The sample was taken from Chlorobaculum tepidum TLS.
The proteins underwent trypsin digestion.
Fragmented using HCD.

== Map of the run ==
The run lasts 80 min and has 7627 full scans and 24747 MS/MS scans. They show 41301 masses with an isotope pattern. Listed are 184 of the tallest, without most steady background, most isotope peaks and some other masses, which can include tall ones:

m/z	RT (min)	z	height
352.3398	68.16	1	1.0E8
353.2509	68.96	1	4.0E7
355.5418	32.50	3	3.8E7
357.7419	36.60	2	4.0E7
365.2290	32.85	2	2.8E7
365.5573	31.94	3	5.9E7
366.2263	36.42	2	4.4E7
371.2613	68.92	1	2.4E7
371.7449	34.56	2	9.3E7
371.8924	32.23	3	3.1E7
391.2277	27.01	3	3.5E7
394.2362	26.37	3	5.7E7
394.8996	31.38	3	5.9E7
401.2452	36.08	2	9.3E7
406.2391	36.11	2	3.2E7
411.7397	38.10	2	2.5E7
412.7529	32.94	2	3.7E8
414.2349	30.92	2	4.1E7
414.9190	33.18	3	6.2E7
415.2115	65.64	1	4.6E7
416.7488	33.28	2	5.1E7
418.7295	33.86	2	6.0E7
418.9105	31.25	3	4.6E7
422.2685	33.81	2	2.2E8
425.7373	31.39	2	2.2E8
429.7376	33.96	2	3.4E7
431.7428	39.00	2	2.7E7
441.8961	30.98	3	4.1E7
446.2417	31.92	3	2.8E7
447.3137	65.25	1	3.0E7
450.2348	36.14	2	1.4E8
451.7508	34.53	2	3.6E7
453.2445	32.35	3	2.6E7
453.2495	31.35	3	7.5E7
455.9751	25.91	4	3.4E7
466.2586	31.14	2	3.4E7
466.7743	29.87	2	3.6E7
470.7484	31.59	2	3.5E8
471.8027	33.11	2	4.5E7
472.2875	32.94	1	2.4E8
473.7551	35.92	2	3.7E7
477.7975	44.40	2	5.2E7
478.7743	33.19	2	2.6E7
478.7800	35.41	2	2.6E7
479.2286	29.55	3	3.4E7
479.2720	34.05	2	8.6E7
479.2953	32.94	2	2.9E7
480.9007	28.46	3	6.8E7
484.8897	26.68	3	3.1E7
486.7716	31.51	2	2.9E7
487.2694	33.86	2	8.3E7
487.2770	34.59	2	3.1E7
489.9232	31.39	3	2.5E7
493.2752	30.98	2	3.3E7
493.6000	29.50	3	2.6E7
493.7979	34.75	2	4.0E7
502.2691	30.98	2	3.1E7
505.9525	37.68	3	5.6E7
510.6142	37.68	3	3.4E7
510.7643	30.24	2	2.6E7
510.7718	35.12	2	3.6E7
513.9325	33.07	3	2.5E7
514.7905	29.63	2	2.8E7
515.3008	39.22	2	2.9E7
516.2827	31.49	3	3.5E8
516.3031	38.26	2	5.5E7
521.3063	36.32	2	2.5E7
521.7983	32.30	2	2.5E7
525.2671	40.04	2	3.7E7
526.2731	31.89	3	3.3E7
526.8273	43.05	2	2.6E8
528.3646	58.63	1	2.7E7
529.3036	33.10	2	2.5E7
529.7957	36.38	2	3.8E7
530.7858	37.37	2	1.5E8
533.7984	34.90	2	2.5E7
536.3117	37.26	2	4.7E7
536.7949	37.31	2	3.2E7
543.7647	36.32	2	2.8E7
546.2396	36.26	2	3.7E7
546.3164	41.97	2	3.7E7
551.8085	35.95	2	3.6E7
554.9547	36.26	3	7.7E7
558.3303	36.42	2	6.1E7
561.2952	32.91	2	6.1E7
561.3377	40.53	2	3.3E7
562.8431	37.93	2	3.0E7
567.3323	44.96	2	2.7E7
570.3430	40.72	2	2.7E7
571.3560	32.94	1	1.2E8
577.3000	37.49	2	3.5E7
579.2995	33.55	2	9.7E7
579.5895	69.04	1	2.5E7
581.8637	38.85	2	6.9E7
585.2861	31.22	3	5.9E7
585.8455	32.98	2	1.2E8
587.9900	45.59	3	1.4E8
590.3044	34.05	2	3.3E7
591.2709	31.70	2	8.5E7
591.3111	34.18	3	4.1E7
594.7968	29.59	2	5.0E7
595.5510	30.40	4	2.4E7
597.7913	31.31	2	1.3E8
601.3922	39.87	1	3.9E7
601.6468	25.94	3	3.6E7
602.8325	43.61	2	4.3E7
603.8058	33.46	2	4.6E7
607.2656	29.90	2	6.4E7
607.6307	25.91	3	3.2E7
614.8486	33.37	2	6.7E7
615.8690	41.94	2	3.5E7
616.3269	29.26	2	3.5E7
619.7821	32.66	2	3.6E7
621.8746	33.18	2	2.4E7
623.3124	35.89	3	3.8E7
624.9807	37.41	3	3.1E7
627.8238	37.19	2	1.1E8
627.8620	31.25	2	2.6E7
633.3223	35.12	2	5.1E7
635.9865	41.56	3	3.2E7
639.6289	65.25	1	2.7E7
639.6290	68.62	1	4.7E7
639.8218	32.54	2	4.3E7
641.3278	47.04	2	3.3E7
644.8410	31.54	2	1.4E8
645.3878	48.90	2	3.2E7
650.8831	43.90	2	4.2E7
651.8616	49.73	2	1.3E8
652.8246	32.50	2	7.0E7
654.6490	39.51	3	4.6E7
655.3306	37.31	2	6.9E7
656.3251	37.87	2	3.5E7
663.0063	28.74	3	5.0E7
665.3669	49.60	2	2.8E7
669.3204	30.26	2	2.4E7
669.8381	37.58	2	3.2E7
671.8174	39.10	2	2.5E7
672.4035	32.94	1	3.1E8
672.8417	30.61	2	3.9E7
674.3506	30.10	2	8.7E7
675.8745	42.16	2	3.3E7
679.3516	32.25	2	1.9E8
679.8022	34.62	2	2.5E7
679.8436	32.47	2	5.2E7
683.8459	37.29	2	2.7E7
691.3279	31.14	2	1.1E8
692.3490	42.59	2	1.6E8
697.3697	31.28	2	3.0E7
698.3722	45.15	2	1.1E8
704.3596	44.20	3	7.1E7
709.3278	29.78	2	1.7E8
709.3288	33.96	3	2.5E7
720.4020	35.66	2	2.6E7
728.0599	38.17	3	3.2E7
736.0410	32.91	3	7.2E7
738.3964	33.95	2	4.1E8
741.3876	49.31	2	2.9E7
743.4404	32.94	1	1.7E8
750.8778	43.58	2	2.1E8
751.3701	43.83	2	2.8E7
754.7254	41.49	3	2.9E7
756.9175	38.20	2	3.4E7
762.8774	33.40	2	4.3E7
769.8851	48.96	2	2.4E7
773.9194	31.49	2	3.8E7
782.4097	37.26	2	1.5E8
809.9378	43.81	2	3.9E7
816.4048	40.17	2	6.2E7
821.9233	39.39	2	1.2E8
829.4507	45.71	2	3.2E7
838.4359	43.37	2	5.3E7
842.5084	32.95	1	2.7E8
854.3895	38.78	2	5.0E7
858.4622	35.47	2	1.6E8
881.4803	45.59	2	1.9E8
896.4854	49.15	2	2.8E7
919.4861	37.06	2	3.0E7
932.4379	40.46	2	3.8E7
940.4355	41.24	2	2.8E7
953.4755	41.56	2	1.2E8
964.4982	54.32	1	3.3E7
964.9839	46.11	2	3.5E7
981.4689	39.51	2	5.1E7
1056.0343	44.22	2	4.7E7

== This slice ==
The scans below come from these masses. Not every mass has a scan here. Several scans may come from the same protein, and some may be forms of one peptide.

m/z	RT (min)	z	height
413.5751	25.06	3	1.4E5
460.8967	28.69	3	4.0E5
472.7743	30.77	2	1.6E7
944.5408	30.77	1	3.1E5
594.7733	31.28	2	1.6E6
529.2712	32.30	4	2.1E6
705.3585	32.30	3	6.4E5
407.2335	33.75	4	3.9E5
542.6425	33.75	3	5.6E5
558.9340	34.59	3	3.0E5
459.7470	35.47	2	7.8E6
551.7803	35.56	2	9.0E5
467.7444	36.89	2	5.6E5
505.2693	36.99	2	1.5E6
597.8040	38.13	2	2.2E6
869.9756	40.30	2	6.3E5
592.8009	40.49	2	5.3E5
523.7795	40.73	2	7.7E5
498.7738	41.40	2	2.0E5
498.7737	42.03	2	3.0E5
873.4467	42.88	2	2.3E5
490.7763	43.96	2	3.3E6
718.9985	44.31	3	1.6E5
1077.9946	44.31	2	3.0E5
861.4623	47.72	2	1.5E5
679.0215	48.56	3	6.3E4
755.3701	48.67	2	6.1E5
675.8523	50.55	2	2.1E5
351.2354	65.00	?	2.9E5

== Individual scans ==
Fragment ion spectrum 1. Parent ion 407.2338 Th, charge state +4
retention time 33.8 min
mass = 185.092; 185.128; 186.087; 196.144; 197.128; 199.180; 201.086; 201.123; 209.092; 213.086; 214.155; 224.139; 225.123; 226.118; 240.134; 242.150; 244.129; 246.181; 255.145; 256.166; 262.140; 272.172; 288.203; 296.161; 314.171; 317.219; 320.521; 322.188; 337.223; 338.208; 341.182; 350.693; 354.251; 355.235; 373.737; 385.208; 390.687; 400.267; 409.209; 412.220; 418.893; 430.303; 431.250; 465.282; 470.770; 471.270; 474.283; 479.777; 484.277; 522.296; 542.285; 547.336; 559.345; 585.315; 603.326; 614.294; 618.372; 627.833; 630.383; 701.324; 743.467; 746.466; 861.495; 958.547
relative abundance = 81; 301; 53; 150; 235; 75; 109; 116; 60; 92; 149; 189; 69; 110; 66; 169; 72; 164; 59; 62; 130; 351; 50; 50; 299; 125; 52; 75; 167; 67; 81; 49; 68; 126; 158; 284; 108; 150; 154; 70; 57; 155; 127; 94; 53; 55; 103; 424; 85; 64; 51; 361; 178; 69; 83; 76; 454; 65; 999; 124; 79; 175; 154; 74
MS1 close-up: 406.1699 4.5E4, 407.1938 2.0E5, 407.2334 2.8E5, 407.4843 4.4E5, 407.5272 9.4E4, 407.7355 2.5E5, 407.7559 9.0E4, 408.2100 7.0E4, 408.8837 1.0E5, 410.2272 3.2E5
Assignments:
* 185.092 = internal PD-CO
* 186.087 = internal AN
* 213.086 = internal PD
* 214.155 = a2
* 224.139 = b2-H2O
* 225.123 = b2-NH3
* 242.150 = b2
* 244.129 = internal DK
* 255.145 = y2-NH3
* 272.172 = y2
* 337.223 = b3-H2O
* 338.208 = b3-NH3
* 341.182 = internal PDK
* 355.235 = b3
* 373.737 = y6^2
* 400.267 = y3
* 412.220 = internal PDKA
* 431.250 = y7^2
* 465.282 = b4-H2O
* 470.770 = y8-H2O^2
* 471.270 = y8-H2O^2 M+1
* 479.777 = y8^2
* 547.336 = y4
* 618.372 = y5
* 627.833 = y11-NH3^2
* 746.466 = y6
* 861.495 = y7
* 958.547 = y8
Proposed peptide: QLLQANPDKAFKPR
Match confidence: firm, 99%
From: Uncharacterized protein (CT0291, Q8KFN1)

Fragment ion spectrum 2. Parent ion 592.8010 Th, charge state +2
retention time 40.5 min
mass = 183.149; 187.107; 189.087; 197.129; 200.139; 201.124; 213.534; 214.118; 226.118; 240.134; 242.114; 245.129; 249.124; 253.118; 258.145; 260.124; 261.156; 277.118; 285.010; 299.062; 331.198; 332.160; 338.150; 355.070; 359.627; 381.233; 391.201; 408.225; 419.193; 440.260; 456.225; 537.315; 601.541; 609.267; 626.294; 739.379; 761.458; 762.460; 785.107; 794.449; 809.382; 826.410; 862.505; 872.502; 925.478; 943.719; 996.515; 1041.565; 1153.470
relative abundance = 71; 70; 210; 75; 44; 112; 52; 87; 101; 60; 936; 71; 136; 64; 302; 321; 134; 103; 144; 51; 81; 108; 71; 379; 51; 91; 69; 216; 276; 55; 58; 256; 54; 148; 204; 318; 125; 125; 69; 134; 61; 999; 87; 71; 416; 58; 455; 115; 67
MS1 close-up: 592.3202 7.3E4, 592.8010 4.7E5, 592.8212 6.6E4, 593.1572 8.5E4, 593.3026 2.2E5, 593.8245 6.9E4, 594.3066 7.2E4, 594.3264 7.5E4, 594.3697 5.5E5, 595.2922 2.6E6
Assignments:
* 187.107 = internal VS
* 189.087 = b2
* 201.124 = internal SL
* 240.134 = internal AVS-H2O
* 242.114 = b3-H2O
* 258.145 = internal AVS
* 260.124 = b3
* 261.156 = y2
* 332.160 = internal LW(diox)
* 391.201 = y3-NH3
* 408.225 = y3
* 419.193 = internal SLW(diox)
* 609.267 = y4-NH3
* 626.294 = y4
* 739.379 = y5
* 809.382 = y6-NH3
* 826.410 = y6
* 925.478 = y7
* 996.515 = y8
Proposed peptide: STAVSLW(diox)FNK
Match confidence: good, 90%
From: Uncharacterized protein (CT0291, Q8KFN1)

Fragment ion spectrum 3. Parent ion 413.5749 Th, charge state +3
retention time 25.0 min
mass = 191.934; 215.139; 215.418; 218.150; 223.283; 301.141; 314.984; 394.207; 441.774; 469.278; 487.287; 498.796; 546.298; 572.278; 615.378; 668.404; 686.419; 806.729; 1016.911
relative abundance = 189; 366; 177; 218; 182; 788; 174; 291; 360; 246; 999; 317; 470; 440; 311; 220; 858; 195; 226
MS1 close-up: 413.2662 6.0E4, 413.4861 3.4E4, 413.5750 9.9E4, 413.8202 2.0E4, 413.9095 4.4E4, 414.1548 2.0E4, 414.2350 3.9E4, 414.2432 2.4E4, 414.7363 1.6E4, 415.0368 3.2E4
Assignments:
* 215.139 = a2
* 218.150 = y2
* 441.774 = y9^2
* 469.278 = y5-H2O
* 487.287 = y5
* 498.796 = y11^2
* 615.378 = y6
* 668.404 = y7-H2O
* 686.419 = y7
Proposed peptide: IEGGPVAKPATAK
Match confidence: firm, 99%
From: Uncharacterized protein (CT0291, Q8KFN1)

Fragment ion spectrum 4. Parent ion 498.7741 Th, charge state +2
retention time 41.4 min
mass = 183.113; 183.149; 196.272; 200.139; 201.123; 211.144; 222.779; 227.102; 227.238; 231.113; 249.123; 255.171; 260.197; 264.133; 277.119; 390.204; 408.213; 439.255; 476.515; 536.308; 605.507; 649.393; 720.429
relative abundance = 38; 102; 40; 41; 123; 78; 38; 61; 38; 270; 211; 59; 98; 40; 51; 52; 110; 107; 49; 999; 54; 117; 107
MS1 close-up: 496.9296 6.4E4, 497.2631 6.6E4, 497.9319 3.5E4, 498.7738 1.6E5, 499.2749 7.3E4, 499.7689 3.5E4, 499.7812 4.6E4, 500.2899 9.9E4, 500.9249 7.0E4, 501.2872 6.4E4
Assignments:
* 249.123 = a2
* 260.197 = y2
* 277.119 = b2
* 390.204 = internal LP(ox)Y
* 536.308 = y4
* 649.393 = y5
* 720.429 = y6
Proposed peptide: EFALP(ox)YIK
Match confidence: fair, 65%
Next best: something unlisted [speculative, 35%]
From: Uroporphyrinogen decarboxylase (hemE, Q8KAW2), if the peptide is right

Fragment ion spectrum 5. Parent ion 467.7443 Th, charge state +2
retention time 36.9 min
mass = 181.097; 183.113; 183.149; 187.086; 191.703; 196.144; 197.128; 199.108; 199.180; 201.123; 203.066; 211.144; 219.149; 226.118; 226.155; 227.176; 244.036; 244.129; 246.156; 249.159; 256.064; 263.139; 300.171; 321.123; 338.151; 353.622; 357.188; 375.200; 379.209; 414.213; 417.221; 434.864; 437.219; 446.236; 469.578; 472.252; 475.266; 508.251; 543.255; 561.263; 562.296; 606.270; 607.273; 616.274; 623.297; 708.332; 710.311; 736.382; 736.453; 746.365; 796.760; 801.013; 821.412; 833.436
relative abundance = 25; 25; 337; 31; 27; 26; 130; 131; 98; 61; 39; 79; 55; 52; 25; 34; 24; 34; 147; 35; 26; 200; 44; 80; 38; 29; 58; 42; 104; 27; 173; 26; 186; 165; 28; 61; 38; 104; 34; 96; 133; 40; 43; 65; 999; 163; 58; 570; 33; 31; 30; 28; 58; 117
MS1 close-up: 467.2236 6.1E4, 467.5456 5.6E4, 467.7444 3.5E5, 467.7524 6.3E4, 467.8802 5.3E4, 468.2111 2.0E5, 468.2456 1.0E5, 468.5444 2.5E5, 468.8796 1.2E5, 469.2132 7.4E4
Assignments:
* 181.097 = b2-H2O
* 183.149 = internal PI-CO
* 199.108 = b2
* 211.144 = internal PI
* 300.171 = internal IW
* 321.123 = y2-NH3
* 338.151 = y2
* 417.221 = y6^2
* 437.219 = y3
* 606.270 = y4-NH3
* 623.297 = y4
* 736.382 = y5
* 833.436 = y6
Proposed peptide: TPIWVM(diox)R
Match confidence: good, 90%
From: Uroporphyrinogen decarboxylase (hemE, Q8KAW2)

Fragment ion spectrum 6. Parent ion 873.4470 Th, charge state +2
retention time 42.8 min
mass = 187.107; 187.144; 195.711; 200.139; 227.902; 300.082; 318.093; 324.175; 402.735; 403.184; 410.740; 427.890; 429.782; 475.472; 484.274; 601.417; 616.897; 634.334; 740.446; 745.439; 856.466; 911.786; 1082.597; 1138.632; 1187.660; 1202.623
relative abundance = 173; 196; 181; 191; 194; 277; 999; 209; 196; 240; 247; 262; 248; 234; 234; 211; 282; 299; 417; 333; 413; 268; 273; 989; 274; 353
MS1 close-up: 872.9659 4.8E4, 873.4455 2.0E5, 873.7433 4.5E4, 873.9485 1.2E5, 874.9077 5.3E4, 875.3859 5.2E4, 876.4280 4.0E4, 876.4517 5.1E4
Assignments:
* 300.082 = b3-H2O
* 318.093 = b3
* 634.334 = y6
* 740.446 = y8-CH4SO
* 1138.632 = y12-CH4SO
* 1202.623 = y12
Proposed peptide: DSDLIGNNIAVAGAM(ox)LR
Match confidence: tentative, 60%
Next best: something unlisted [tentative, 40%]
From: PNPLA domain-containing protein (CT1556, Q8KC70), if the peptide is right

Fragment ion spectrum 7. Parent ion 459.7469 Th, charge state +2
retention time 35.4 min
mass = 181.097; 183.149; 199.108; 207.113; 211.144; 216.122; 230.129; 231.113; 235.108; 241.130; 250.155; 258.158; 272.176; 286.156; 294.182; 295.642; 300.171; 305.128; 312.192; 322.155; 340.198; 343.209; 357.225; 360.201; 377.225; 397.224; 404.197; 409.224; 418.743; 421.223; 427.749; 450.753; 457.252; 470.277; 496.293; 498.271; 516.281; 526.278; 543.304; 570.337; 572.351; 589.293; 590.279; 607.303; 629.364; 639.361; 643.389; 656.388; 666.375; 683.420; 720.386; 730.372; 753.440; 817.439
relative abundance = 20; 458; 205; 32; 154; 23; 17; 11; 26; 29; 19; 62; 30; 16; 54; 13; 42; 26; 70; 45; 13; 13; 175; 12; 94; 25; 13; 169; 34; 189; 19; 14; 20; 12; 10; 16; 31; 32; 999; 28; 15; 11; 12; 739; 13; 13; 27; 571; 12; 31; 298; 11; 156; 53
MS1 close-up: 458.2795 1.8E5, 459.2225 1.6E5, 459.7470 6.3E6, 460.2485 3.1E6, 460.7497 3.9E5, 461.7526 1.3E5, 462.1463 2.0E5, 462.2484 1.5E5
Relative to scan 5, the neutral mass is about 15.99 Da lighter. Shared peaks include scan 5's b2. Shifted by that mass: that scan's y2 to 322.155, y3 to 421.223, y4 to 607.303, y5 to 720.386, y6 to 817.439.
Assignments:
* 181.097 = b2-H2O
* 199.108 = b2
* 258.158 = y2-CH4SO
* 294.182 = b3-H2O
* 295.642 = y4-NH3^2
* 305.128 = y2-NH3
* 312.192 = b3
* 322.155 = y2
* 357.225 = y3-CH4SO
* 377.225 = y6-CH4SO^2
* 397.224 = internal PIW
* 404.197 = y3-NH3
* 409.224 = y6^2
* 421.223 = y3
* 427.749 = precursor-CH4SO^2
* 470.277 = a4
* 496.293 = internal PIWV
* 498.271 = b4
* 543.304 = y4-CH4SO
* 589.293 = y4-H2O
* 590.279 = y4-NH3
* 607.303 = y4
* 656.388 = y5-CH4SO
* 720.386 = y5
* 753.440 = y6-CH4SO
* 817.439 = y6
Proposed peptide: TPIWVM(ox)R
Match confidence: firm, 99%
From: Uroporphyrinogen decarboxylase (hemE, Q8KAW2)
Another precursor seems to contribute: YALLNPAR [z=2] - b2 235.108, y3 343.209, y4 457.252, y5 570.337, y6 683.420

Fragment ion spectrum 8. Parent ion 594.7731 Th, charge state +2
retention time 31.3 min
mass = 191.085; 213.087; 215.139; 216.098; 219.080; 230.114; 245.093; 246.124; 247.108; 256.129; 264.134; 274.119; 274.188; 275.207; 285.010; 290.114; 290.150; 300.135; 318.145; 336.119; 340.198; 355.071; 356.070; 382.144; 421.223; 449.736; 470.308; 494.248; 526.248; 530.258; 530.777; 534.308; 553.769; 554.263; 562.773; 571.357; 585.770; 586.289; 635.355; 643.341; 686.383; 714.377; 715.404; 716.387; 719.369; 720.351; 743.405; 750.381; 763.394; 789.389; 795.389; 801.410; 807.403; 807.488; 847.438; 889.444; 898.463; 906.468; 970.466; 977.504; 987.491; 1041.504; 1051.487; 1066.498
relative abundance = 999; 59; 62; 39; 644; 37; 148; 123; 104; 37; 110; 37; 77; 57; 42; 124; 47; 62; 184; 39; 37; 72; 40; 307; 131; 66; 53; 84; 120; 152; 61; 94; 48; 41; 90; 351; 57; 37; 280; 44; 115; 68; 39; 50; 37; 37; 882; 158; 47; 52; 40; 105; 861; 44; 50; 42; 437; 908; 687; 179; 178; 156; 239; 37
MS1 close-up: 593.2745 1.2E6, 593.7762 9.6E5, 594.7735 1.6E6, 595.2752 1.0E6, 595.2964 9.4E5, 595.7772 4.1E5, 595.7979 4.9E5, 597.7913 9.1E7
Assignments:
* 191.085 = a2
* 215.139 = internal TI
* 219.080 = b2
* 274.188 = y2
* 318.145 = b3-CH4SO
* 336.119 = internal YGD
* 382.144 = b3
* 421.223 = y3
* 470.308 = y4-CH4SO
* 534.308 = y4
* 562.773 = precursor-CH4SO^2
* 571.357 = y5-CH4SO
* 585.770 = precursor-H2O^2
* 635.355 = y5
* 686.383 = y6-CH4SO
* 743.405 = y7-CH4SO
* 750.381 = y6
* 789.389 = y7-H2O
* 807.403 = y7
* 906.468 = y8-CH4SO
* 970.466 = y8
* 977.504 = y9-CH4SO
* 1041.504 = y9
Proposed peptide: M(ox)AYGDTIM(ox)VR
Match confidence: firm, 99%
From: DUF4438 domain-containing protein (CT1979, Q8KB19)

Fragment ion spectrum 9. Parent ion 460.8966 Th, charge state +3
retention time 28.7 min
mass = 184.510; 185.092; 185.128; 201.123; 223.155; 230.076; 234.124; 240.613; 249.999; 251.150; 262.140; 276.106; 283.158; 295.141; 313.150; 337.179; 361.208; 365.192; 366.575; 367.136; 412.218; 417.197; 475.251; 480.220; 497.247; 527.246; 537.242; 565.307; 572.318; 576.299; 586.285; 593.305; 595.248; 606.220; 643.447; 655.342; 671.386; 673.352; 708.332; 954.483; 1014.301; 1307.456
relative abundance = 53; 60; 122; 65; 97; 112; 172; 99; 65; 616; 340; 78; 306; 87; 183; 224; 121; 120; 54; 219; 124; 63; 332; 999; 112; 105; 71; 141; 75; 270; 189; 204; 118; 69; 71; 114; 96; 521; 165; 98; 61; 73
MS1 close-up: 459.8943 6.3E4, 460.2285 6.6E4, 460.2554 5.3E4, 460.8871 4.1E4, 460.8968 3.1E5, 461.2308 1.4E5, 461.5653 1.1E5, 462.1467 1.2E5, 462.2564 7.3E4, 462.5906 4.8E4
Assignments:
* 223.155 = a2
* 230.076 = internal ND
* 240.613 = b4^2
* 251.150 = b2
* 262.140 = y2
* 295.141 = internal PTN-H2O
* 313.150 = internal PTN
* 337.179 = y6^2
* 361.208 = y3
* 365.192 = b3
* 367.136 = internal HND
* 412.218 = internal PTNV
* 475.251 = y4
* 480.220 = b4
* 527.246 = internal PTNVD
* 565.307 = a5
* 576.299 = y5
* 593.305 = b5
* 655.342 = y6-H2O
* 673.352 = y6
* 708.332 = b6
Proposed peptide: IHNDIDPTNVDK
Match confidence: firm, 99%
From: Acetolactate synthase (ilvB, Q8KER5)

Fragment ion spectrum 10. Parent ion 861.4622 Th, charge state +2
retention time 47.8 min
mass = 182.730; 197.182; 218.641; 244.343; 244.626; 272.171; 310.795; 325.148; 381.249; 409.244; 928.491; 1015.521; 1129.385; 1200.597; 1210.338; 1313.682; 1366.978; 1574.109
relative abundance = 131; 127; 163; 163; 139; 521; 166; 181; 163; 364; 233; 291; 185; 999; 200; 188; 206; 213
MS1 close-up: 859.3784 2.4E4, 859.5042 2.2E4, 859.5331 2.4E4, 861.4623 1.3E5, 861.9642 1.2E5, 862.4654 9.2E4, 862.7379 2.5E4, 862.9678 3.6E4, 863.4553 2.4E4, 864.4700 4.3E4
Assignments:
* 272.171 = y2
* 381.249 = a4
* 409.244 = b4
* 928.491 = y9
* 1015.521 = y10
* 1200.597 = y12
* 1313.682 = y13
Proposed peptide: (pyro)-QLALIGQSGLQATGEPR
Match confidence: good, 90%
From: PNPLA domain-containing protein (CT1556, Q8KC70)

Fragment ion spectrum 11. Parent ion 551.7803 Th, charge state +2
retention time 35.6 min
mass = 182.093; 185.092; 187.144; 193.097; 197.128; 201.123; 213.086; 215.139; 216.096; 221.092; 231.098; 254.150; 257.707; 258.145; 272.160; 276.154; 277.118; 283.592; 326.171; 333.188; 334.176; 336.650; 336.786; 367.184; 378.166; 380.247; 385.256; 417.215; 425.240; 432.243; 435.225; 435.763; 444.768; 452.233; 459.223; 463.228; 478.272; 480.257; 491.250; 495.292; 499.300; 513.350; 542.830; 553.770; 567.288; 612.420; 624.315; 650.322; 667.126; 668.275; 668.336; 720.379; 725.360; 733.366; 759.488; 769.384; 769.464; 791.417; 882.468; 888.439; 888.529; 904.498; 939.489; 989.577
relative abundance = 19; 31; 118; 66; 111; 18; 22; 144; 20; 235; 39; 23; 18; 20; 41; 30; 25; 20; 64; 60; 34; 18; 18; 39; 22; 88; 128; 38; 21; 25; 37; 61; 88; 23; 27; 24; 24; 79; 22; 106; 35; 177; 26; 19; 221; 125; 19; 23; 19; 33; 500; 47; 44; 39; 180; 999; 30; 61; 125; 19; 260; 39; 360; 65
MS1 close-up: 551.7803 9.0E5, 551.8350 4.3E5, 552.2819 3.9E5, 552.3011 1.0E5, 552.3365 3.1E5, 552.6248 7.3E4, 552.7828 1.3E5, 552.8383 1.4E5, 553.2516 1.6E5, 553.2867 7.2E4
Assignments:
* 187.144 = internal IT-CO
* 193.097 = a2
* 197.128 = internal IT-H2O
* 215.139 = internal IT
* 221.092 = b2
* 254.150 = internal GIT-H2O
* 272.160 = internal GIT
* 333.188 = y3
* 334.176 = b3
* 417.215 = b4-H2O
* 435.225 = b4
* 463.228 = y4-NH3
* 480.257 = y4
* 567.288 = y5
* 650.322 = y6-H2O
* 668.336 = y6
* 769.384 = y7
* 882.468 = y8
* 939.489 = y9
Proposed peptide: YGITTSFGTR
Match confidence: firm, 99%
From: PNPLA domain-containing protein (CT1556, Q8KC70)

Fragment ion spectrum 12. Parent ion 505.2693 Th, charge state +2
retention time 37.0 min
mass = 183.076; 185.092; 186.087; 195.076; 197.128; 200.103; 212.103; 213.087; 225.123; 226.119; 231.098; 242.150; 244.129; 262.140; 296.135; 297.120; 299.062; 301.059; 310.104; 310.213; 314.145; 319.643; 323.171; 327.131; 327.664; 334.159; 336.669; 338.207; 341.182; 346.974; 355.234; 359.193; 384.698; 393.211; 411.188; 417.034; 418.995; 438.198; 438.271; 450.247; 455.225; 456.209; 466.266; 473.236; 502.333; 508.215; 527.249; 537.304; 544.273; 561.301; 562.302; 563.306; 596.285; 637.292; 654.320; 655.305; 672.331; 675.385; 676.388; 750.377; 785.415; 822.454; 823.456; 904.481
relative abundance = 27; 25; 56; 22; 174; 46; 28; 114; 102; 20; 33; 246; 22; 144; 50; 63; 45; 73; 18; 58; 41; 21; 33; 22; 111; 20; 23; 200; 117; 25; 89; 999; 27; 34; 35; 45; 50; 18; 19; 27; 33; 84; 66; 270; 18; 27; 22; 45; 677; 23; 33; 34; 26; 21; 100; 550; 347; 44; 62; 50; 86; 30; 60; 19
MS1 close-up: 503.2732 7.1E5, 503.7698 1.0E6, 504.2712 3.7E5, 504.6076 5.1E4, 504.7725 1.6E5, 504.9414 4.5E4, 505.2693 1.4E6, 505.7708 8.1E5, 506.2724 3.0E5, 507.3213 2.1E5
Assignments:
* 185.092 = internal PD-CO
* 186.087 = internal AN
* 197.128 = a2
* 200.103 = internal QA
* 212.103 = internal NP
* 213.087 = internal PD
* 225.123 = b2
* 242.150 = internal LQ
* 244.129 = y2-H2O
* 262.140 = y2
* 310.213 = a3
* 314.145 = internal QAN
* 327.131 = internal NPD
* 327.664 = y6-H2O^2
* 336.669 = y6^2
* 338.207 = b3
* 341.182 = y3-H2O
* 355.234 = internal LLQ
* 359.193 = y3
* 384.698 = y7-NH3^2
* 393.211 = y7^2
* 438.271 = a4
* 455.225 = y4-H2O
* 456.209 = y4-NH3
* 466.266 = b4
* 473.236 = y4
* 527.249 = y5-NH3
* 537.304 = b5
* 544.273 = y5
* 654.320 = y6-H2O
* 655.305 = y6-NH3
* 672.331 = y6
* 785.415 = y7
Proposed peptide: (pyro)-QLLQANPDK
Match confidence: firm, 99%
From: Uncharacterized protein (CT0291, Q8KFN1)

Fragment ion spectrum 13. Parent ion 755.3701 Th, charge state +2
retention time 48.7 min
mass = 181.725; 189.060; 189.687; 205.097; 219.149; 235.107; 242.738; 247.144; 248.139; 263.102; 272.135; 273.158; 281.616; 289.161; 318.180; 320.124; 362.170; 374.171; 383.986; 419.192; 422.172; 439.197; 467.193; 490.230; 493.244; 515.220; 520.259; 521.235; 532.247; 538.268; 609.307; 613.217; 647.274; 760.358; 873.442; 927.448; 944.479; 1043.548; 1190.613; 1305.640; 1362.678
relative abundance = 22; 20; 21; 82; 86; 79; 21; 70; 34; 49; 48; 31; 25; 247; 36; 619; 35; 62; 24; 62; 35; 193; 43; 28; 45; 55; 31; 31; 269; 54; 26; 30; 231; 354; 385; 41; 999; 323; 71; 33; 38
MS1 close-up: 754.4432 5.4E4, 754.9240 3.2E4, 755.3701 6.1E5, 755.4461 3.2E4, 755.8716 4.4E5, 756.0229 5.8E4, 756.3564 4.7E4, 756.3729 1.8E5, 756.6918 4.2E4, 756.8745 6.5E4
Assignments:
* 205.097 = b2
* 219.149 = internal FV-CO
* 235.107 = internal DF-CO
* 247.144 = internal FV
* 263.102 = internal DF
* 272.135 = y2-NH3
* 289.161 = y2
* 318.180 = internal FVA
* 320.124 = b3
* 362.170 = internal DFV
* 419.192 = internal GDFV
* 439.197 = a4
* 467.193 = b4
* 515.220 = y4-NH3
* 532.247 = y4
* 647.274 = y5
* 760.358 = y6
* 873.442 = y7
* 927.448 = y8-NH3
* 944.479 = y8
* 1043.548 = y9
* 1190.613 = y10
* 1305.640 = y11
Proposed peptide: FGDFVALLDQDNR
Match confidence: firm, 99%
From: DUF4438 domain-containing protein (CT1979, Q8KB19)

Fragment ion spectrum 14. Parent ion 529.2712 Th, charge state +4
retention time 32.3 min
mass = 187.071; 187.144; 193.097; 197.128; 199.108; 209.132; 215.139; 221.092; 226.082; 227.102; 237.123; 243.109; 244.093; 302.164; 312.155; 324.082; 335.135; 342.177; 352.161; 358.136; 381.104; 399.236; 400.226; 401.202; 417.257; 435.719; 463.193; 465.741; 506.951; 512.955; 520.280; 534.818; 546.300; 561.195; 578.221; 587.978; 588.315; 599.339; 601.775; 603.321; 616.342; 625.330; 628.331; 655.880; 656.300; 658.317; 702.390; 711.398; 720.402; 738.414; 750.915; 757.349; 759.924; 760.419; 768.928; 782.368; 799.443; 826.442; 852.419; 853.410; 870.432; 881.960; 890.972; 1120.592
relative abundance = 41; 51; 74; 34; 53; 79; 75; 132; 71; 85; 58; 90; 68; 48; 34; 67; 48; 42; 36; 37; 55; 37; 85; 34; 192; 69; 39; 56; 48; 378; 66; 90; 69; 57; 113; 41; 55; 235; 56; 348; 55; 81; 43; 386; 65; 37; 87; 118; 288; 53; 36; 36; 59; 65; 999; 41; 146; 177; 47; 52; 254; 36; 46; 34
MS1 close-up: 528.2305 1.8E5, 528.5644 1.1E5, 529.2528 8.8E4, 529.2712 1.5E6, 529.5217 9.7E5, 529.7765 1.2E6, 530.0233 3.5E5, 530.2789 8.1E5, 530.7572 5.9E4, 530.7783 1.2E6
Assignments:
* 187.071 = internal GE
* 193.097 = a2
* 197.128 = internal PV
* 199.108 = internal PE-CO
* 209.132 = y4^2
* 221.092 = b2
* 227.102 = internal PE
* 243.109 = internal NQ
* 244.093 = internal QD
* 302.164 = y6^2
* 335.135 = b3
* 358.136 = internal NQD
* 399.236 = internal IER
* 400.226 = y8^2
* 417.257 = y4
* 463.193 = b4
* 512.955 = y14^3
* 534.818 = y10^2
* 546.300 = y5
* 561.195 = b5-NH3
* 578.221 = b5
* 599.339 = y11^2
* 601.775 = b10^2
* 603.321 = y6
* 625.330 = internal PEIER
* 655.880 = y12^2
* 658.317 = b11^2
* 702.390 = y7
* 711.398 = y13-H2O^2
* 720.402 = y13^2
* 738.414 = internal PEIERI
* 759.924 = y14-H2O^2
* 760.419 = y14-NH3^2
* 768.928 = y14^2
* 799.443 = y8
* 826.442 = y15^2
* 881.960 = y16-NH3^2
Proposed peptide: YGNQDPEIERIPVGEGGKR
Match confidence: firm, 99%
From: Uncharacterized protein (CT0291, Q8KFN1)

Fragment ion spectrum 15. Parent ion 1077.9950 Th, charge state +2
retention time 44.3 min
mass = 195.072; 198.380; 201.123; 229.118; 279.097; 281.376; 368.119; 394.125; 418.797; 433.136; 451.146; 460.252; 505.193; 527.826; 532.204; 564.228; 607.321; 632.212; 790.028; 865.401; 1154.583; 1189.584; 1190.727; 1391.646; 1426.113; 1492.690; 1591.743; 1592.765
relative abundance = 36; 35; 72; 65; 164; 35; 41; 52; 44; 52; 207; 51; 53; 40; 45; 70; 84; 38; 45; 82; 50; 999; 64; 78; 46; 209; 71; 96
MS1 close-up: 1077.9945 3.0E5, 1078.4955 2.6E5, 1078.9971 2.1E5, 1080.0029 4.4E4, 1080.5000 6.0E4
Assignments:
* 201.123 = internal VT
* 229.118 = internal DI
* 279.097 = internal DY
* 394.125 = internal DYD
* 433.136 = b4-H2O
* 451.146 = b4
* 460.252 = y4
* 564.228 = b5
* 607.321 = y5
* 865.401 = y7
* 1189.584 = y11
* 1391.646 = y13
* 1492.690 = y14
* 1591.743 = y15
Proposed peptide: GDYDIVTSDPGAVEEFGLDR
Match confidence: good, 90%
From: DUF4438 domain-containing protein (CT1979, Q8KB19)

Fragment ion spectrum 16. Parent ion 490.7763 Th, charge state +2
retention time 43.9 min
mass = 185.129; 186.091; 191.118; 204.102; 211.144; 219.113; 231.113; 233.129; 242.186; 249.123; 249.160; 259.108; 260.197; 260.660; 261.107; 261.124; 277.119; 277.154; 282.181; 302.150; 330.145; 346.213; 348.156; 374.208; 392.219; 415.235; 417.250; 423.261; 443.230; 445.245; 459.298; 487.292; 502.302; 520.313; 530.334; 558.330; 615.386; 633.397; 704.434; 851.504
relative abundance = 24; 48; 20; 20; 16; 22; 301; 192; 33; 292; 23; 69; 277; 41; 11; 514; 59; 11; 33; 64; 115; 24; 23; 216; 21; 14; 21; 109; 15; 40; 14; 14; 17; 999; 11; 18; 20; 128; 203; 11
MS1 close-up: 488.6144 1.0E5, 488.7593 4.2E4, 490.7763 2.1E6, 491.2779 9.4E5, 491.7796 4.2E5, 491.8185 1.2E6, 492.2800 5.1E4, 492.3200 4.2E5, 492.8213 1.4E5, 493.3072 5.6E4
Assignments:
* 185.129 = internal AL
* 191.118 = internal FA-CO
* 211.144 = internal LP
* 219.113 = internal FA
* 233.129 = internal PY-CO
* 242.186 = y2-H2O
* 249.123 = a2
* 249.160 = internal YI-CO
* 259.108 = b2-H2O
* 260.197 = y2
* 260.660 = y4^2
* 261.124 = internal PY
* 277.119 = b2
* 277.154 = internal YI
* 282.181 = internal ALP
* 330.145 = b3-H2O
* 348.156 = b3
* 374.208 = internal LPY
* 423.261 = y3
* 443.230 = b4-H2O
* 445.245 = internal ALPY
* 487.292 = internal LPYI
* 502.302 = y4-H2O
* 520.313 = y4
* 633.397 = y5
* 704.434 = y6
* 851.504 = y7
Proposed peptide: EFALPYIK
Match confidence: firm, 99%
From: Uroporphyrinogen decarboxylase (hemE, Q8KAW2)

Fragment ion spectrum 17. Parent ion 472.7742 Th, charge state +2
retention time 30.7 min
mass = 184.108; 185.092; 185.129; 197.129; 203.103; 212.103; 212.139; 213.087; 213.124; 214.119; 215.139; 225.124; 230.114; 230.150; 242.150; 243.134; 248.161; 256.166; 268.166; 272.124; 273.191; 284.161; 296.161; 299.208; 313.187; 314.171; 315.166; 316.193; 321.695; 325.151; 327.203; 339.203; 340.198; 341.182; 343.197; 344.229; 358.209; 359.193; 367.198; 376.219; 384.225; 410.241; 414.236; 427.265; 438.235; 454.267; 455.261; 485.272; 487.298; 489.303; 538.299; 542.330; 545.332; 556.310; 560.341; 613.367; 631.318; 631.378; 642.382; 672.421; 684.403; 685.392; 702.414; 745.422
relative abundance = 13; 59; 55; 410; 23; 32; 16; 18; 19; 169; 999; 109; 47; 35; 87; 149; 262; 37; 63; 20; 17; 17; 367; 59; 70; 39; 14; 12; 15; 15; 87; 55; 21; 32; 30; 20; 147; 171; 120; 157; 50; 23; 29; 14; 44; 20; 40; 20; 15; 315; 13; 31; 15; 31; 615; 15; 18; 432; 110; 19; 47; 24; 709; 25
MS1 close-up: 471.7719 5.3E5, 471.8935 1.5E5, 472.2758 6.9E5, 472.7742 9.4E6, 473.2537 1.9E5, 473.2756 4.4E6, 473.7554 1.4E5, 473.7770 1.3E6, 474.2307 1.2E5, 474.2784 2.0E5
Assignments:
* 185.129 = internal IA
* 212.103 = internal QT-H2O
* 214.119 = internal AAA
* 215.139 = a2
* 225.124 = b2-H2O
* 230.114 = internal QT
* 230.150 = y2-H2O
* 242.150 = internal LQ
* 243.134 = b2
* 248.161 = y2
* 256.166 = internal IAA
* 296.161 = b3-H2O
* 313.187 = internal ALQ
* 314.171 = b3
* 316.193 = y6^2
* 327.203 = internal IAAA
* 343.197 = y7-NH3^2
* 358.209 = y3-H2O
* 359.193 = y3-NH3
* 367.198 = b4-H2O
* 376.219 = y3
* 384.225 = internal AALQ
* 414.236 = internal ALQT
* 438.235 = b5-H2O
* 489.303 = y4
* 542.330 = y5-H2O
* 560.341 = y5
* 613.367 = y6-H2O
* 631.378 = y6
* 684.403 = y7-H2O
* 685.392 = y7-NH3
* 702.414 = y7
Proposed peptide: EIAAALQTK
Match confidence: firm, 99%
From: Uncharacterized protein (CT0291, Q8KFN1)

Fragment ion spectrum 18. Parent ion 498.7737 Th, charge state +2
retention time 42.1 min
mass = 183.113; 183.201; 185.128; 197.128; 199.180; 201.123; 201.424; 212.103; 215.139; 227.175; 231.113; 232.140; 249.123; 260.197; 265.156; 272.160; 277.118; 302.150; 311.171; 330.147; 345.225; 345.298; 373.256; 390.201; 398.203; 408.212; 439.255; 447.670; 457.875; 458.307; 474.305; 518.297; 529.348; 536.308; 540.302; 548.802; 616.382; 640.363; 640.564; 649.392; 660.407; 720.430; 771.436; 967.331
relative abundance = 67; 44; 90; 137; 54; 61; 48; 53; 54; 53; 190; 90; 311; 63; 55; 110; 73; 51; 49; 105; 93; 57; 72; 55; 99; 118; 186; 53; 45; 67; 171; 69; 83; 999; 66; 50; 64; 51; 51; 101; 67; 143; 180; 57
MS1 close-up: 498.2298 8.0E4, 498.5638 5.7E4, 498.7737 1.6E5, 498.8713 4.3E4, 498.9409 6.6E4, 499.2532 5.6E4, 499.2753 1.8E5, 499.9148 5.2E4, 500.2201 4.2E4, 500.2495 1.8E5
Relative to scan 16, this peptide measures about 15.99 Da heavier. Shared peaks include that scan's b2 and y2. Shifted by that mass: that scan's y4 to 536.308, y5 to 649.392, y6 to 720.430.
Assignments:
* 249.123 = a2
* 260.197 = y2
* 277.118 = b2
* 330.147 = b3-H2O
* 390.201 = internal LP(ox)Y
* 518.297 = y4-H2O
* 536.308 = y4
* 649.392 = y5
* 720.430 = y6
Proposed peptide: EFALP(ox)YIK
Match confidence: tentative, 55%
Next best: something unlisted [tentative, 45%]
From: Uroporphyrinogen decarboxylase (hemE, Q8KAW2), if the peptide is right

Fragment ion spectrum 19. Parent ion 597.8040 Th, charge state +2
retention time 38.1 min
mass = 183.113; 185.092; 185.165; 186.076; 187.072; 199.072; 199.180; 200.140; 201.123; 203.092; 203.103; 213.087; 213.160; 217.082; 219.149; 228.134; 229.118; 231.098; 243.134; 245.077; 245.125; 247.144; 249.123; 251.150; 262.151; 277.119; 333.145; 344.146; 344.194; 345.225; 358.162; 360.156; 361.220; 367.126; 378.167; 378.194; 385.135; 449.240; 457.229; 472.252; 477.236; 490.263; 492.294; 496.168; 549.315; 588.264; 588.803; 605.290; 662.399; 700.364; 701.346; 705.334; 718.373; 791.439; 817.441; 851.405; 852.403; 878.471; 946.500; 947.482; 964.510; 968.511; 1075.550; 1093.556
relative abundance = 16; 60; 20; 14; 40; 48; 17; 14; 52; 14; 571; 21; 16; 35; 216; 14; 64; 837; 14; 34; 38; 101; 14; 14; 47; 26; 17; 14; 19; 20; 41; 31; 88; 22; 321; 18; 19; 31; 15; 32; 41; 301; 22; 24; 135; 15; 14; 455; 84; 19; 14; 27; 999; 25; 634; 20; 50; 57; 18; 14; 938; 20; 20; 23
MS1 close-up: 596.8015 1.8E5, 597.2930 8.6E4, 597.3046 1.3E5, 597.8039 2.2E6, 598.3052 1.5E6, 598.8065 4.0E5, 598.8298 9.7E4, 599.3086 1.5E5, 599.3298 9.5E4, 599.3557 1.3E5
Assignments:
* 185.165 = internal VI-CO
* 201.123 = internal ID-CO
* 203.103 = a2
* 213.087 = b2-H2O
* 213.160 = internal VI
* 217.082 = internal DE-CO
* 219.149 = internal FV-CO
* 229.118 = internal ID
* 231.098 = b2
* 245.077 = internal DE
* 245.125 = y2-NH3
* 247.144 = internal FV
* 249.123 = internal EF-CO
* 262.151 = y2
* 277.119 = internal EF
* 344.146 = internal DEV
* 344.194 = y3-NH3
* 358.162 = internal IDE
* 360.156 = b3-H2O
* 361.220 = y3
* 378.167 = b3
* 449.240 = a4
* 457.229 = internal VIDE
* 472.252 = y4-H2O
* 477.236 = b4
* 490.263 = y4
* 588.264 = y5-NH3
* 588.803 = precursor-H2O^2
* 605.290 = y5
* 700.364 = y6-H2O
* 701.346 = y6-NH3
* 718.373 = y6
* 817.441 = y7
* 946.500 = y8-H2O
* 947.482 = y8-NH3
* 964.510 = y8
* 1075.550 = y9-H2O
* 1093.556 = y9
Proposed peptide: TEFVIDEVSR
Match confidence: firm, 99%
From: Acetolactate synthase (ilvB, Q8KER5)
Another precursor seems to contribute: EGESEIGFGIR [z=2] - b2 187.072, y3 345.225, y4 492.294, y5 549.315, y6 662.399, y7 791.439, y8 878.471

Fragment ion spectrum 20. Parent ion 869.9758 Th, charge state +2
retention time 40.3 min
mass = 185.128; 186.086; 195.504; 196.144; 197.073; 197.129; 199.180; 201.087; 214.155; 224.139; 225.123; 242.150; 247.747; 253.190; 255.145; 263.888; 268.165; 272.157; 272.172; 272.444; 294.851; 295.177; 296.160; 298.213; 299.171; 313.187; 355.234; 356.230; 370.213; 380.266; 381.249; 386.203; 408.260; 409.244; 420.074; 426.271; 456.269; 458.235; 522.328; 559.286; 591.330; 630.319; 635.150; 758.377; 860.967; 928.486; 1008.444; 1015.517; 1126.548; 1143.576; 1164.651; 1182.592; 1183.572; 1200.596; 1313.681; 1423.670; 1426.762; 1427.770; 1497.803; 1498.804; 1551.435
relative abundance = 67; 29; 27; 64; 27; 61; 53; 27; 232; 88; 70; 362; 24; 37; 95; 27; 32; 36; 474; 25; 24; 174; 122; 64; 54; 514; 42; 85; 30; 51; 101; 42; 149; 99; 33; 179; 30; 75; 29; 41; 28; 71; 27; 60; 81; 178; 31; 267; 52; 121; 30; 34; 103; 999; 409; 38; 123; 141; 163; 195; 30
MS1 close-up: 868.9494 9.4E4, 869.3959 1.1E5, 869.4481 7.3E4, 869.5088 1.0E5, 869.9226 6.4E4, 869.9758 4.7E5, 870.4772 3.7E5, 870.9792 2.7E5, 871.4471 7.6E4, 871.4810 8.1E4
Relative to scan 10, the neutral mass is about 17.03 Da heavier. Recurring here: that scan's y2, y9, y10, y12 and y13. Shifted by that mass: scan 10's b4 to 426.271.
Assignments:
* 185.128 = internal LA
* 186.086 = internal GQ
* 214.155 = a2
* 224.139 = b2-H2O
* 225.123 = b2-NH3
* 242.150 = b2
* 255.145 = y2-NH3
* 272.172 = y2
* 295.177 = b3-H2O
* 296.160 = b3-NH3
* 298.213 = internal LAL
* 299.171 = internal IGQ
* 313.187 = b3
* 355.234 = internal ALIG
* 386.203 = internal IGQS
* 408.260 = b4-H2O
* 409.244 = b4-NH3
* 426.271 = b4
* 458.235 = y4
* 522.328 = b5-NH3
* 559.286 = y5
* 630.319 = y6
* 758.377 = y7
* 860.967 = precursor-H2O^2
* 928.486 = y9
* 1015.517 = y10
* 1126.548 = y11-NH3
* 1143.576 = y11
* 1182.592 = y12-H2O
* 1183.572 = y12-NH3
* 1200.596 = y12
* 1313.681 = y13
* 1426.762 = y14
* 1427.770 = y14 M+1
* 1497.803 = y15
* 1498.804 = y15 M+1
Proposed peptide: QLALIGQSGLQATGEPR
Match confidence: firm, 99%
From: PNPLA domain-containing protein (CT1556, Q8KC70)

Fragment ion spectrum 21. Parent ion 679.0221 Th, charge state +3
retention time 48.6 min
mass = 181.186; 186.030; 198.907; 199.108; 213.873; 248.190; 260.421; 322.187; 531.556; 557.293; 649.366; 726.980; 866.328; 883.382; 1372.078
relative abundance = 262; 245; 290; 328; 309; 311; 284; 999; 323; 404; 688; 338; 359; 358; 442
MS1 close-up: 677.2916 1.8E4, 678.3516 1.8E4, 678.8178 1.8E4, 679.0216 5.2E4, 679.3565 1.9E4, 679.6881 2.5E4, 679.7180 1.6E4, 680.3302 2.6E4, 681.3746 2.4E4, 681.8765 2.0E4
Assignments:
* 322.187 = y2
* 557.293 = b6
* 649.366 = y5
Proposed peptide: AAITEALAYNDGPVLVDFR
Match confidence: tentative, 60%
Next best: something unlisted [tentative, 40%]
From: Acetolactate synthase (ilvB, Q8KER5), if the peptide is right

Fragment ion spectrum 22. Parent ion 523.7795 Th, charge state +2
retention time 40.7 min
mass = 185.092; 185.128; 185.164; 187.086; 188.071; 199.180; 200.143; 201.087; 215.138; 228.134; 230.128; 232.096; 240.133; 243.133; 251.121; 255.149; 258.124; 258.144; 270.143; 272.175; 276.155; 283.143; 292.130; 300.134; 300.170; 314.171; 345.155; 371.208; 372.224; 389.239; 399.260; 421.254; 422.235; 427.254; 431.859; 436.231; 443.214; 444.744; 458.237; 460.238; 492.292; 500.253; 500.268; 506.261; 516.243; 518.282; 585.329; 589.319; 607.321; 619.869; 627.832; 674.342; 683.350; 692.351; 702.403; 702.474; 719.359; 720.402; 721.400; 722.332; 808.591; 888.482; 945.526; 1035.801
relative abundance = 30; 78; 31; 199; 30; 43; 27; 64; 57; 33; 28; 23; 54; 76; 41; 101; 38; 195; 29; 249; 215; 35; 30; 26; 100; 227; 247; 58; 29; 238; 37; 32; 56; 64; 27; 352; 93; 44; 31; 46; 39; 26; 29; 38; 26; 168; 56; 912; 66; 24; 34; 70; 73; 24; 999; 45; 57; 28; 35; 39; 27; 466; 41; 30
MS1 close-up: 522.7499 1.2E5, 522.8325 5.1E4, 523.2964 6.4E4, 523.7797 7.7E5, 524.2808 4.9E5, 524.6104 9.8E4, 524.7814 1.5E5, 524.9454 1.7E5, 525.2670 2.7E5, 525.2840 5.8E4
Assignments:
* 185.128 = internal LA
* 201.087 = internal AE
* 215.138 = internal EI-CO
* 230.128 = internal AW-CO
* 243.133 = internal EI
* 258.124 = internal AW
* 258.144 = y2-H2O
* 272.175 = internal WL-CO
* 276.155 = y2
* 300.170 = internal WL
* 314.171 = internal LAE
* 345.155 = b3
* 371.208 = internal AWL
* 389.239 = y3
* 427.254 = internal LAEI
* 436.231 = y7-NH3^2
* 443.214 = internal AEIE
* 444.744 = y7^2
* 458.237 = b4
* 500.253 = internal WLAE
* 500.268 = y4-H2O
* 518.282 = y4
* 589.319 = y5
* 702.403 = y6
* 888.482 = y7
Proposed peptide: SAWLAEIEK
Match confidence: firm, 99%
From: Acetolactate synthase (ilvB, Q8KER5)

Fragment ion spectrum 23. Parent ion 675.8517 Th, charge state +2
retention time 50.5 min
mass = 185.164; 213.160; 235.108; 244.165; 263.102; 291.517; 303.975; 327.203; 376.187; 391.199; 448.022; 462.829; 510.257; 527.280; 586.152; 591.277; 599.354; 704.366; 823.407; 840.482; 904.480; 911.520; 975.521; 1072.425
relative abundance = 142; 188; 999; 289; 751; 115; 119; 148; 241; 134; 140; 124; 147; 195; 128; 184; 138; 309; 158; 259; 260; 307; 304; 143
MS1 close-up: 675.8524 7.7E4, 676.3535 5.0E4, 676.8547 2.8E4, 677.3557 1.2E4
Assignments:
* 235.108 = a2
* 244.165 = y2
* 263.102 = b2
* 327.203 = y3-CH4SO
* 376.187 = b3
* 391.199 = y3
* 527.280 = y5-CH4SO
* 591.277 = y5
* 704.366 = y6
* 840.482 = y8-CH4SO
* 904.480 = y8
* 911.520 = y9-CH4SO
* 975.521 = y9
Proposed peptide: DFLASLIEAM(ox)PK
Match confidence: firm, 99%
From: Acetolactate synthase (ilvB, Q8KER5)

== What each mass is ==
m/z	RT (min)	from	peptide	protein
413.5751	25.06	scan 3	IEGGPVAKPATAK	Uncharacterized protein (Q8KFN1)
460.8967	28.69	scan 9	IHNDIDPTNVDK	ilvB
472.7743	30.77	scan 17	EIAAALQTK	Uncharacterized protein (Q8KFN1)
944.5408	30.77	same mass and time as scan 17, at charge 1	EIAAALQTK	Uncharacterized protein (Q8KFN1)
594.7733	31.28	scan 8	M(ox)AYGDTIM(ox)VR	DUF4438 domain-containing protein (Q8KB19)
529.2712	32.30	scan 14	YGNQDPEIERIPVGEGGKR	Uncharacterized protein (Q8KFN1)
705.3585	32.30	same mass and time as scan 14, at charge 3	YGNQDPEIERIPVGEGGKR	Uncharacterized protein (Q8KFN1)
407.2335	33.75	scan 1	QLLQANPDKAFKPR	Uncharacterized protein (Q8KFN1)
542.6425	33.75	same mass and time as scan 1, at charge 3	QLLQANPDKAFKPR	Uncharacterized protein (Q8KFN1)
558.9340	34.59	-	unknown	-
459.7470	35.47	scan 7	TPIWVM(ox)R	hemE
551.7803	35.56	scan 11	YGITTSFGTR	PNPLA domain-containing protein (Q8KC70)
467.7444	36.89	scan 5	TPIWVM(diox)R	hemE
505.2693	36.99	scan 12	(pyro)-QLLQANPDK	Uncharacterized protein (Q8KFN1)
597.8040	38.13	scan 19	TEFVIDEVSR	ilvB
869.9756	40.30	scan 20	QLALIGQSGLQATGEPR	PNPLA domain-containing protein (Q8KC70)
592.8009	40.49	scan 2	STAVSLW(diox)FNK	Uncharacterized protein (Q8KFN1)
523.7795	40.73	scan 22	SAWLAEIEK	ilvB
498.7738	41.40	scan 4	EFALP(ox)YIK (uncertain)	hemE, if the peptide is right
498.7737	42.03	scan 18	EFALP(ox)YIK (uncertain)	hemE, if the peptide is right
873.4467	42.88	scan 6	DSDLIGNNIAVAGAM(ox)LR (uncertain)	PNPLA domain-containing protein (Q8KC70), if the peptide is right
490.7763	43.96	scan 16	EFALPYIK	hemE
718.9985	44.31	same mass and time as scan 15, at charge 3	GDYDIVTSDPGAVEEFGLDR	DUF4438 domain-containing protein (Q8KB19)
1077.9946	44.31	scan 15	GDYDIVTSDPGAVEEFGLDR	DUF4438 domain-containing protein (Q8KB19)
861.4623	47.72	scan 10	(pyro)-QLALIGQSGLQATGEPR	PNPLA domain-containing protein (Q8KC70)
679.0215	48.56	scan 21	AAITEALAYNDGPVLVDFR (uncertain)	ilvB, if the peptide is right
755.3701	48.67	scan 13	FGDFVALLDQDNR	DUF4438 domain-containing protein (Q8KB19)
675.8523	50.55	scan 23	DFLASLIEAM(ox)PK	ilvB
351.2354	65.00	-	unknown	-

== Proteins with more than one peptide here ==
- Scans 1, 2, 3, 12, 14 and 17: 6 peptides of Uncharacterized protein (CT0291, Q8KFN1). These scans cover residues 81-93 and 105-156 of its 163 residues.
- Scans 5, 7 and 16: 2 peptides of Uroporphyrinogen decarboxylase (hemE, Q8KAW2). These scans cover residues 19-25 and 218-225 of its 351 residues. Scans 4 and 18 may belong here too.
- Scans 8, 13 and 15: 3 peptides of DUF4438 domain-containing protein (CT1979, Q8KB19). These scans cover residues 140-149, 211-230 and 233-245 of its 305 residues.
- Scans 9, 19, 22 and 23: 4 peptides of Acetolactate synthase (ilvB, Q8KER5). These scans cover residues 303-314, 328-339, 345-353 and 371-380 of its 573 residues. Scan 21 may belong here too.
- Scans 10, 11 and 20: 2 peptides of PNPLA domain-containing protein (CT1556, Q8KC70). These scans cover residues 603-619 and 626-635 of its 870 residues. Scan 6 may belong here too.